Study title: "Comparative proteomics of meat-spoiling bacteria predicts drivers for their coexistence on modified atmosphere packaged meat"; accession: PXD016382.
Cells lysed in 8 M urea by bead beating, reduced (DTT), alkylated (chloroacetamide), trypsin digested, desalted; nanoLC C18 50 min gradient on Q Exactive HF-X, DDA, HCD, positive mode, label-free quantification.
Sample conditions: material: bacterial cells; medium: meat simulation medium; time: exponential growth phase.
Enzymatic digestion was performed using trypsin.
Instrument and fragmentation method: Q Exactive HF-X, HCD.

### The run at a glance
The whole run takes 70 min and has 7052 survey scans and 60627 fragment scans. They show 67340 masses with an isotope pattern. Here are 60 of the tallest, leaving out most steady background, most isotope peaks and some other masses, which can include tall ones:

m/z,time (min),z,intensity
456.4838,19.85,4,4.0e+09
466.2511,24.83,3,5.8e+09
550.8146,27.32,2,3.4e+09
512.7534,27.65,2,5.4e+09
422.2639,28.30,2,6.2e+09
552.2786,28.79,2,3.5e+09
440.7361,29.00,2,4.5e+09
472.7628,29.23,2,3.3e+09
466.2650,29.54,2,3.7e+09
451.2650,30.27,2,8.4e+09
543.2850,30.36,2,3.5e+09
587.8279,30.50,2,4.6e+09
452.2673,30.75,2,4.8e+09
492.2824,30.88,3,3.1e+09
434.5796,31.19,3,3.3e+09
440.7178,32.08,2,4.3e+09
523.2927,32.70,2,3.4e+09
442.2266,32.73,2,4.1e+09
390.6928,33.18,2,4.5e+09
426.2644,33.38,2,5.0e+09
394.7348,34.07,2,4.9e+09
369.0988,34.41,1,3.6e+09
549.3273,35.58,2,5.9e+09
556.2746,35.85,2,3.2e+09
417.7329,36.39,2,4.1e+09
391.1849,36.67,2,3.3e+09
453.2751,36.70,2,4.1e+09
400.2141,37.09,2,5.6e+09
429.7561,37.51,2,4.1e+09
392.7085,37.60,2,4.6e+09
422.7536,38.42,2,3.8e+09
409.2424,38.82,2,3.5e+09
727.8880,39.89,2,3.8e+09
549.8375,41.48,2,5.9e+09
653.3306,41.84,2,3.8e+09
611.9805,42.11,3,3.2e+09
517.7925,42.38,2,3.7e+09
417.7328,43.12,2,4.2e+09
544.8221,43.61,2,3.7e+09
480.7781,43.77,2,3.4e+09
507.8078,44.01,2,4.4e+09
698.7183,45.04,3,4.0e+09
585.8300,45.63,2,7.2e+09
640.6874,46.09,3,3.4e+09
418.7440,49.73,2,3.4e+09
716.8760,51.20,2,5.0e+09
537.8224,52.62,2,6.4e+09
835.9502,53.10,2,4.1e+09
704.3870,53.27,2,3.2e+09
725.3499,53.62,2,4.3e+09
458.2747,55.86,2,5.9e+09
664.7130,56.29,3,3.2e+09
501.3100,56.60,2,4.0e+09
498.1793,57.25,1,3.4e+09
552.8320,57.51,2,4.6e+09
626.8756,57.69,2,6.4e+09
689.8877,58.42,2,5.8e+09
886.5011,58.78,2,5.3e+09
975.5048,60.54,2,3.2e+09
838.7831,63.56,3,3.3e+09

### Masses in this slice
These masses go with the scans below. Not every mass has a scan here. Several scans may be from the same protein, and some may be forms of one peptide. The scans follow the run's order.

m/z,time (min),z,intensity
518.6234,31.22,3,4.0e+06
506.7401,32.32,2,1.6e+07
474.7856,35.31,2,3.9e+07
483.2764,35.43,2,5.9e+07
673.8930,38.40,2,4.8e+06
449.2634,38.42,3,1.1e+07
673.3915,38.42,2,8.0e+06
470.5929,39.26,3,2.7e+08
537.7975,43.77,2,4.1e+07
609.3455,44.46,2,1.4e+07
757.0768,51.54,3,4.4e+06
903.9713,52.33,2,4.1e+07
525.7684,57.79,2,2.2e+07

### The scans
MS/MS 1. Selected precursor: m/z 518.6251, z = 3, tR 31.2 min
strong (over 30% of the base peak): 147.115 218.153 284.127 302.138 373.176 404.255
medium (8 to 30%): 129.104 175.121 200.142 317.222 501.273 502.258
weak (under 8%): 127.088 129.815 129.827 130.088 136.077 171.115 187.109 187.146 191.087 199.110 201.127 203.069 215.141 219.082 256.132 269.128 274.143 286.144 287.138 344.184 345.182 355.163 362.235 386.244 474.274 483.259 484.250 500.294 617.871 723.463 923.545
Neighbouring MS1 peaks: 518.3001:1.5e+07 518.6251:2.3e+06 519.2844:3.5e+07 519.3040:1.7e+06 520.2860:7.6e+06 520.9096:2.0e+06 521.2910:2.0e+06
Ion assignments:
147.115 y1
723.463 y6
362.235 y6++
923.545 y8
617.871 y11++
219.082 b2
129.104 y1-H2O
130.088 y1-NH3
256.132 b3-CH4SO
191.087 a2
Possible peptides: {"M(+15.99)ATPTIAEPHTLKK": "90%"}
From: Bifunctional glycosyltransferase family 2 protein/CDP-glycerol:glycerophosphate glycerophosphotransferase (KII88_09650, A0AB35G1R0)

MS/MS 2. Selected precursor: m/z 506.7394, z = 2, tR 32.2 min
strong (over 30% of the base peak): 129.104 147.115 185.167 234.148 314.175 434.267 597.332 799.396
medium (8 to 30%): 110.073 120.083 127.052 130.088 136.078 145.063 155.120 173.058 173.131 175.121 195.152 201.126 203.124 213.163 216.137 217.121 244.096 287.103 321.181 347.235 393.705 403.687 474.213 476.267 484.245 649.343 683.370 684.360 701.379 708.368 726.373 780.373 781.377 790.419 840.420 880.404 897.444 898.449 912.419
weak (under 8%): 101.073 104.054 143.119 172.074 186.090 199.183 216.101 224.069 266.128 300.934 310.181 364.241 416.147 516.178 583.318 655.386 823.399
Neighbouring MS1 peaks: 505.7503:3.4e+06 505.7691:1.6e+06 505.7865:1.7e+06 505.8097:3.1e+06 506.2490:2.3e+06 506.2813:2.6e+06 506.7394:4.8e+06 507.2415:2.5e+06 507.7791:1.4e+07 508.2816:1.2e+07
Ion assignments:
147.115 y1
234.148 y2
347.235 y3
434.267 y4
597.332 y5
726.373 y6
840.420 y7
897.444 y8
173.058 b2
287.103 b3
416.147 b4
129.104 y1-H2O
130.088 y1-NH3
216.137 y2-H2O
217.121 y2-NH3
708.368 y6-H2O
823.399 y7-NH3
145.063 a2
136.078 immonium Y
Possible peptides: {"N(+0.98)GNEYSLSK": "99%"}
From: Bifunctional glycosyltransferase family 2 protein/CDP-glycerol:glycerophosphate glycerophosphotransferase (KII88_09650, A0AB35G1R0)

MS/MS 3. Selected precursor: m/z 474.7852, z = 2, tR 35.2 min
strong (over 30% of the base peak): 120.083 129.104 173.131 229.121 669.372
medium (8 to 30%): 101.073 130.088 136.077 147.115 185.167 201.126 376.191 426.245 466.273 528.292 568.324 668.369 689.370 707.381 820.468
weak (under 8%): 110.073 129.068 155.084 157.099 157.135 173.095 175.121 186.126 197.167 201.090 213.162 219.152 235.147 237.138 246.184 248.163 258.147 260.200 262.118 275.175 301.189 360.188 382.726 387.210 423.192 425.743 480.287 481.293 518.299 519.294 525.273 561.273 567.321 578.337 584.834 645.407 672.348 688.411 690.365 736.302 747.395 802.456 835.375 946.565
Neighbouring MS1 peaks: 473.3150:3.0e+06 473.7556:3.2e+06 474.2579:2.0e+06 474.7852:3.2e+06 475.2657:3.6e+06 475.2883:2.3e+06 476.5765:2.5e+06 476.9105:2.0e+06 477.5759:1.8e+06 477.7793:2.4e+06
Ion assignments:
147.115 y1
260.200 y2
578.337 y5
707.381 y6
820.468 y7
689.370 b6
802.456 b7
129.104 y1-H2O
130.088 y1-NH3
525.273 b5-NH3
672.348 b6-NH3
466.273 parent-NH3++
120.083 immonium F
Possible peptides: {"KIEGNFLK": "99%"}
From: Bifunctional glycosyltransferase family 2 protein/CDP-glycerol:glycerophosphate glycerophosphotransferase (KII88_09650, A0AB35G1R0)

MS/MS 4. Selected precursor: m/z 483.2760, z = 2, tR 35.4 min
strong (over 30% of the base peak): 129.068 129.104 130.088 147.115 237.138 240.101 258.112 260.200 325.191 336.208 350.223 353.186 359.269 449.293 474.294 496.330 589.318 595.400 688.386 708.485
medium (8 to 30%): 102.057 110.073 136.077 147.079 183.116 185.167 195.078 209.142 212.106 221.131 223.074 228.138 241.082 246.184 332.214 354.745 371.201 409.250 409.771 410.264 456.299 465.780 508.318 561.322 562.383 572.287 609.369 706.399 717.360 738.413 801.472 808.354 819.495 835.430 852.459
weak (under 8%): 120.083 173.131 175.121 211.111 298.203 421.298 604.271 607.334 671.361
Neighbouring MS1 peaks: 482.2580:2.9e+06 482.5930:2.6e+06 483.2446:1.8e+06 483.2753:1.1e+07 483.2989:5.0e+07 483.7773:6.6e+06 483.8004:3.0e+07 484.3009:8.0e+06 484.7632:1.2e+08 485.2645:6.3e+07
Ion assignments:
147.115 y1
246.184 y2
409.250 y3
508.318 y4
609.369 y5
738.413 y6
852.459 y7
228.138 b2
129.104 y1-H2O
130.088 y1-NH3
835.430 y7-NH3
211.111 b2-NH3
102.057 immonium E
136.077 immonium Y
Possible peptides: {"LNETVYVK": "90%"}
From: Bifunctional glycosyltransferase family 2 protein/CDP-glycerol:glycerophosphate glycerophosphotransferase (KII88_09650, A0AB35G1R0)
Further peaks fit a co-eluting peptide: EQIVHVLK/2 at m/z 483.30, with b2 258.112, y2 260.200, y3 359.269, b3 371.201, y4 496.330, y5 595.400, b6 706.399, y6 708.485

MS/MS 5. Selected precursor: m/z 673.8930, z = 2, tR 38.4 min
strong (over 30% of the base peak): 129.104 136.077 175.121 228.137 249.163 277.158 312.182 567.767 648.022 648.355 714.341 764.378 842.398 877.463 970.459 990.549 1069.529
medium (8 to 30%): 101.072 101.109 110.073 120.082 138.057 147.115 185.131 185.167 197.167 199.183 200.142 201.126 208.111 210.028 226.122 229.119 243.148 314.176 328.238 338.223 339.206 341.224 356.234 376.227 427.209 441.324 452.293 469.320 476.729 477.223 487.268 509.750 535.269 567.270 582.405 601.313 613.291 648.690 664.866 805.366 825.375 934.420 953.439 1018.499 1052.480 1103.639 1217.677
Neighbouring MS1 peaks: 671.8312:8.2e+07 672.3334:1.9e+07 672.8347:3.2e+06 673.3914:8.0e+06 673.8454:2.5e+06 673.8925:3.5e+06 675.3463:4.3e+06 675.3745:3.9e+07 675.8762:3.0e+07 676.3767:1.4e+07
Ion assignments:
175.121 y1
487.268 y4
601.313 y5
764.378 y6
877.463 y7
990.549 y8
1103.639 y9
1217.677 y10
243.148 b2
356.234 b3
469.320 b4
582.405 b5
226.122 b2-NH3
338.223 b3-H2O
339.206 b3-NH3
452.293 b4-NH3
101.109 a1
328.238 a3
441.324 a4
341.224 internal NII
136.077 immonium Y
Possible peptides: {"KNIIIYNPTNR as its M+1 isotope": "99%"}
From: Bifunctional glycosyltransferase family 2 protein/CDP-glycerol:glycerophosphate glycerophosphotransferase (KII88_09650, A0AB35G1R0)

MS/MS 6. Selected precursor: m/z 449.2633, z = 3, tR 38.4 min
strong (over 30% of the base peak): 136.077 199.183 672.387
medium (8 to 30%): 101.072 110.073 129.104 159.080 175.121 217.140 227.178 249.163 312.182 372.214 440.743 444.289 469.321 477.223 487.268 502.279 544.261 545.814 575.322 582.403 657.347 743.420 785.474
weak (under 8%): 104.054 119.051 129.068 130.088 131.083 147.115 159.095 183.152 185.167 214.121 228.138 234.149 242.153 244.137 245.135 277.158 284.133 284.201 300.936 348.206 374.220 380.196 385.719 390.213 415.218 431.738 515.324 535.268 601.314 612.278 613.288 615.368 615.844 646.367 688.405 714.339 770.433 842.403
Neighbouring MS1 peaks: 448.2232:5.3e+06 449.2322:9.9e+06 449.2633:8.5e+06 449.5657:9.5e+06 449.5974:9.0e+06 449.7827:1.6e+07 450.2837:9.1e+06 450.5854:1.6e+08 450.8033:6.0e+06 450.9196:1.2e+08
Ion assignments:
175.121 y1
390.213 y3
487.268 y4
244.137 y4++
601.314 y5
469.321 b4
582.403 b5
136.077 immonium Y
Possible peptides: {"KNIIIYNPTNR": "99%"}
From: Bifunctional glycosyltransferase family 2 protein/CDP-glycerol:glycerophosphate glycerophosphotransferase (KII88_09650, A0AB35G1R0)
Further peaks fit a co-eluting peptide: LIGLQAQR/2 at m/z 449.78, with b2 227.178, b3 284.201, y3 374.220, y4 502.279, y5 615.368, y6 672.387, y7 785.474

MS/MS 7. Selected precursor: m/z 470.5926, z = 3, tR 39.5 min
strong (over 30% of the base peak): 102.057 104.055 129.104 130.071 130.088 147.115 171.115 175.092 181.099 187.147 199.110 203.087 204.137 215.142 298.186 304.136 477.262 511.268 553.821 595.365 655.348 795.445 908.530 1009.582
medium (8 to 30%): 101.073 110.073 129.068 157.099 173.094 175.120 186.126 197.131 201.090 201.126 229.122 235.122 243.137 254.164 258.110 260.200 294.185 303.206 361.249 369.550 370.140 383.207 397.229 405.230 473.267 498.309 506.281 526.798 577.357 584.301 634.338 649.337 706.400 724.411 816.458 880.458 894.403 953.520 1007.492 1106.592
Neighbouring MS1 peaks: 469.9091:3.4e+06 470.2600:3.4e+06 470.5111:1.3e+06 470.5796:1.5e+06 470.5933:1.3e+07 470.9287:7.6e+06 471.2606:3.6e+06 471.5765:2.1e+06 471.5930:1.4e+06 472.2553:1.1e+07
Ion assignments:
147.115 y1
260.200 y2
361.249 y3
498.309 y4
595.365 y5
298.186 y5++
724.411 y6
795.445 y7
908.530 y8
1009.582 y9
553.821 y10++
369.550 y10+++
203.087 b2
304.136 b3
129.104 y1-H2O
130.088 y1-NH3
577.357 y5-H2O
706.400 y6-H2O
175.092 a2
171.115 internal TP-CO
173.094 internal AT
181.099 internal TP-H2O
187.147 internal TI-CO
197.131 internal TI-H2O
199.110 internal TP
201.090 internal AE
215.142 internal TI
235.122 internal PH
102.057 immonium E
104.055 immonium M
110.073 immonium H
Possible peptides: {"MATPTIAEPHTLK": "99%"}
From: Bifunctional glycosyltransferase family 2 protein/CDP-glycerol:glycerophosphate glycerophosphotransferase (KII88_09650, A0AB35G1R0)

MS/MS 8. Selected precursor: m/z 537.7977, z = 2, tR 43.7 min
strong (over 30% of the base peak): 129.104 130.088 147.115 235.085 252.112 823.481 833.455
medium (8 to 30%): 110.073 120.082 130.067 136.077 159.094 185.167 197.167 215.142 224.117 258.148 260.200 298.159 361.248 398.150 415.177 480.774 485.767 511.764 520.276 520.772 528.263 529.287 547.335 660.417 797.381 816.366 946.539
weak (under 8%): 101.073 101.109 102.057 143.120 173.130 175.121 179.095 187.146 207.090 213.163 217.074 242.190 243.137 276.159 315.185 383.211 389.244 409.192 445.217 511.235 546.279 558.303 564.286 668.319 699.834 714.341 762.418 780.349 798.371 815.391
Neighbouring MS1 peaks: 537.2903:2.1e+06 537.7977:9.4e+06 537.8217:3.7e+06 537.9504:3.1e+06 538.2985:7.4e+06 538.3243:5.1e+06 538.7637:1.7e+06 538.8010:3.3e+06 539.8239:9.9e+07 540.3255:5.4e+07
Ion assignments:
147.115 y1
260.200 y2
361.248 y3
547.335 y4
660.417 y5
823.481 y6
480.774 y7++
252.112 b2
415.177 b3
528.263 b4
714.341 b5
815.391 b6
129.104 y1-H2O
130.088 y1-NH3
242.190 y2-H2O
235.085 b2-NH3
398.150 b3-NH3
511.235 b4-NH3
797.381 b6-H2O
798.371 b6-NH3
224.117 a2
529.287 parent-NH3++
187.146 internal TI-CO
215.142 internal TI
564.286 internal YLWT
101.109 immonium K
110.073 immonium H
136.077 immonium Y
159.094 immonium W
Possible peptides: {"NHYLWTIK": "99%"}
From: Bifunctional glycosyltransferase family 2 protein/CDP-glycerol:glycerophosphate glycerophosphotransferase (KII88_09650, A0AB35G1R0)

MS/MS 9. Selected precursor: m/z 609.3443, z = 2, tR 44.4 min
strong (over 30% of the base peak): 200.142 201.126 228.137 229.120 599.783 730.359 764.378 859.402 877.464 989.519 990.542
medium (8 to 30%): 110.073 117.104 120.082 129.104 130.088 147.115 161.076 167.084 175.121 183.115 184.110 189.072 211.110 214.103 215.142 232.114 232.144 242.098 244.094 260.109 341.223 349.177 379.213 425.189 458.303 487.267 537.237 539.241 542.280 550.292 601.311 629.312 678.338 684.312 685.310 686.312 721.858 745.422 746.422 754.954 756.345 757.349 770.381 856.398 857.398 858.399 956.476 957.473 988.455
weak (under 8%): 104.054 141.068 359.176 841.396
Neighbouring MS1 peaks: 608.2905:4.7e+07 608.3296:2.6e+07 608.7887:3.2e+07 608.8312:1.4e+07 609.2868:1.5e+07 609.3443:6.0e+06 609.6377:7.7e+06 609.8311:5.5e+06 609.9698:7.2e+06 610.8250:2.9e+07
Against scan 6, this peptide measures about 128.09 Da lighter. Recurring here: scan 6's y1, y4 and y5. Shifted by that mass: scan 6's b4 to 341.223 (b3 here).
Ion assignments:
175.121 y1
487.267 y4
601.311 y5
764.378 y6
877.464 y7
990.542 y8
228.137 b2
341.223 b3
211.110 b2-NH3
200.142 a2
Possible peptides: {"NIIIYNPTNR": "95%"}
From: Bifunctional glycosyltransferase family 2 protein/CDP-glycerol:glycerophosphate glycerophosphotransferase (KII88_09650, A0AB35G1R0)

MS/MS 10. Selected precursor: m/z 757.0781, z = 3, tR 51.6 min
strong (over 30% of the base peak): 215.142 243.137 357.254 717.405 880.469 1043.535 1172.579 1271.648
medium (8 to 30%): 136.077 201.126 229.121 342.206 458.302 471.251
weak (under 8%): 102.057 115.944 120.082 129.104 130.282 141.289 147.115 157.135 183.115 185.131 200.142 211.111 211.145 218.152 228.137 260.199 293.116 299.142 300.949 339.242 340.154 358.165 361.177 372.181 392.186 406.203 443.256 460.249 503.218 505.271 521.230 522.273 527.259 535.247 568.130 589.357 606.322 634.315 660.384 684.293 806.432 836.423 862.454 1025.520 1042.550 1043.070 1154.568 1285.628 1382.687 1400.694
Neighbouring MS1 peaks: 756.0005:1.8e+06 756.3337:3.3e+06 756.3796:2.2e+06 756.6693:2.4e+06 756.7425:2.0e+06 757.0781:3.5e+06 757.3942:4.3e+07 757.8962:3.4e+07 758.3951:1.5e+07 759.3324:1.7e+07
Ion assignments:
147.115 y1
218.152 y2
806.432 y14++
1042.550 y19++
185.131 b2
129.104 y1-H2O
200.142 y2-H2O
201.126 y2-NH3
157.135 a2
120.082 immonium F
136.077 immonium Y
Possible peptides: {"LASSANITFIQDGLDNKYVAK as its M+1 isotope": "60%"}
From: Bifunctional glycosyltransferase family 2 protein/CDP-glycerol:glycerophosphate glycerophosphotransferase (KII88_09650, A0AB35G1R0), if the peptide is right

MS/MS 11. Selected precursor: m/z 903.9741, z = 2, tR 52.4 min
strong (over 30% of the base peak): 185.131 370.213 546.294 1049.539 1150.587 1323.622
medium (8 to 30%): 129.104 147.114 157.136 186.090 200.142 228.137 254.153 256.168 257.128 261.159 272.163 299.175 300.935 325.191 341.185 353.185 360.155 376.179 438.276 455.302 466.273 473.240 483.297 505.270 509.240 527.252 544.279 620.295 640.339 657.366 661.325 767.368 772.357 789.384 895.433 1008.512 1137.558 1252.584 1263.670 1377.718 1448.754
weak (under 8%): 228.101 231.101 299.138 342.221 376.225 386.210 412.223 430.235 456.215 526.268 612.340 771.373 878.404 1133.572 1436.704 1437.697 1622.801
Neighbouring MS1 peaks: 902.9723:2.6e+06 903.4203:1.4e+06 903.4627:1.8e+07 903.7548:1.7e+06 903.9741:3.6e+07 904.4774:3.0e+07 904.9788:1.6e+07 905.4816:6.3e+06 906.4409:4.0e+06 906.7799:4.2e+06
Ion assignments:
147.114 y1
261.159 y2
546.294 y5
661.325 y6
789.384 y7
1049.539 y9
1150.587 y10
1263.670 y11
1377.718 y12
1448.754 y13
185.131 b2
272.163 b3
430.235 b5
544.279 b6
657.366 b7
129.104 y1-H2O
771.373 y7-H2O
772.357 y7-NH3
1133.572 y10-NH3
254.153 b3-H2O
341.185 b4-H2O
412.223 b5-H2O
526.268 b6-H2O
527.252 b6-NH3
640.339 b7-NH3
157.136 a2
186.090 internal AN
200.142 internal NI-CO
228.137 internal NI
299.175 internal ANI
360.155 internal SSAN
386.210 internal SANI
Possible peptides: {"LASSANITFIQDGLDNK": "99%"}
From: Bifunctional glycosyltransferase family 2 protein/CDP-glycerol:glycerophosphate glycerophosphotransferase (KII88_09650, A0AB35G1R0)

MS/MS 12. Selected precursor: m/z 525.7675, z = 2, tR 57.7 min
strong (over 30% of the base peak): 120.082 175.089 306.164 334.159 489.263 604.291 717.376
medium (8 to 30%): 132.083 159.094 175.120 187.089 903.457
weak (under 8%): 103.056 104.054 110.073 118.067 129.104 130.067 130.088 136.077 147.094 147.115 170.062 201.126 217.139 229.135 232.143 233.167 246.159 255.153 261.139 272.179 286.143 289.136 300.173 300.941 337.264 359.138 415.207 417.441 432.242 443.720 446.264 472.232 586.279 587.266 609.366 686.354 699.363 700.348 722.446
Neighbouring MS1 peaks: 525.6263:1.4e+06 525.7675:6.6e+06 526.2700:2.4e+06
Ion assignments:
175.120 y1
246.159 y2
432.242 y3
489.263 y4
604.291 y5
717.376 y6
903.457 y7
334.159 b2
229.135 y2-NH3
472.232 y4-NH3
586.279 y5-H2O
587.266 y5-NH3
699.363 y6-H2O
700.348 y6-NH3
443.720 y7-NH3++
306.164 a2
272.179 internal WL-CO
286.143 internal LDG
300.173 internal WL
359.138 internal DGW
120.082 immonium F
159.094 immonium W
Possible peptides: {"FWLDGWAR": "99%"}
From: Bifunctional glycosyltransferase family 2 protein/CDP-glycerol:glycerophosphate glycerophosphotransferase (KII88_09650, A0AB35G1R0)

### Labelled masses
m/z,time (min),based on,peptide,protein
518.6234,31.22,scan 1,M(+15.99)ATPTIAEPHTLKK,Bifunctional glycosyltransferase family 2 protein/CDP-glycerol:glycerophosphate glycerophosphotransferase (A0AB35G1R0)
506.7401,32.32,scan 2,N(+0.98)GNEYSLSK,Bifunctional glycosyltransferase family 2 protein/CDP-glycerol:glycerophosphate glycerophosphotransferase (A0AB35G1R0)
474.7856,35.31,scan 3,KIEGNFLK,Bifunctional glycosyltransferase family 2 protein/CDP-glycerol:glycerophosphate glycerophosphotransferase (A0AB35G1R0)
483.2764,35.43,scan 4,LNETVYVK,Bifunctional glycosyltransferase family 2 protein/CDP-glycerol:glycerophosphate glycerophosphotransferase (A0AB35G1R0)
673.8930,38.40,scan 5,KNIIIYNPTNR as its M+1 isotope,Bifunctional glycosyltransferase family 2 protein/CDP-glycerol:glycerophosphate glycerophosphotransferase (A0AB35G1R0)
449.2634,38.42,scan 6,KNIIIYNPTNR,Bifunctional glycosyltransferase family 2 protein/CDP-glycerol:glycerophosphate glycerophosphotransferase (A0AB35G1R0)
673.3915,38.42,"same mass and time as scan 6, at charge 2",KNIIIYNPTNR,Bifunctional glycosyltransferase family 2 protein/CDP-glycerol:glycerophosphate glycerophosphotransferase (A0AB35G1R0)
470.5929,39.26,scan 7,MATPTIAEPHTLK,Bifunctional glycosyltransferase family 2 protein/CDP-glycerol:glycerophosphate glycerophosphotransferase (A0AB35G1R0)
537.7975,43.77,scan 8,NHYLWTIK,Bifunctional glycosyltransferase family 2 protein/CDP-glycerol:glycerophosphate glycerophosphotransferase (A0AB35G1R0)
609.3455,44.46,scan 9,NIIIYNPTNR,Bifunctional glycosyltransferase family 2 protein/CDP-glycerol:glycerophosphate glycerophosphotransferase (A0AB35G1R0)
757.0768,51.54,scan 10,LASSANITFIQDGLDNKYVAK as its M+1 isotope (uncertain),"Bifunctional glycosyltransferase family 2 protein/CDP-glycerol:glycerophosphate glycerophosphotransferase (A0AB35G1R0), if the peptide is right"
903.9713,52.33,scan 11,LASSANITFIQDGLDNK,Bifunctional glycosyltransferase family 2 protein/CDP-glycerol:glycerophosphate glycerophosphotransferase (A0AB35G1R0)
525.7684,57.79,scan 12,FWLDGWAR,Bifunctional glycosyltransferase family 2 protein/CDP-glycerol:glycerophosphate glycerophosphotransferase (A0AB35G1R0)

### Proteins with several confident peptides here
- Scans 1, 2, 3, 4, 5, 6, 7, 8, 9, 11 and 12: 10 peptides of Bifunctional glycosyltransferase family 2 protein/CDP-glycerol:glycerophosphate glycerophosphotransferase (KII88_09650, A0AB35G1R0). These scans cover residues 492-499, 563-570, 574-584, 592-600, 636-649, 686-710 and 715-722 of its 1184 residues. Scan 10 may belong here too.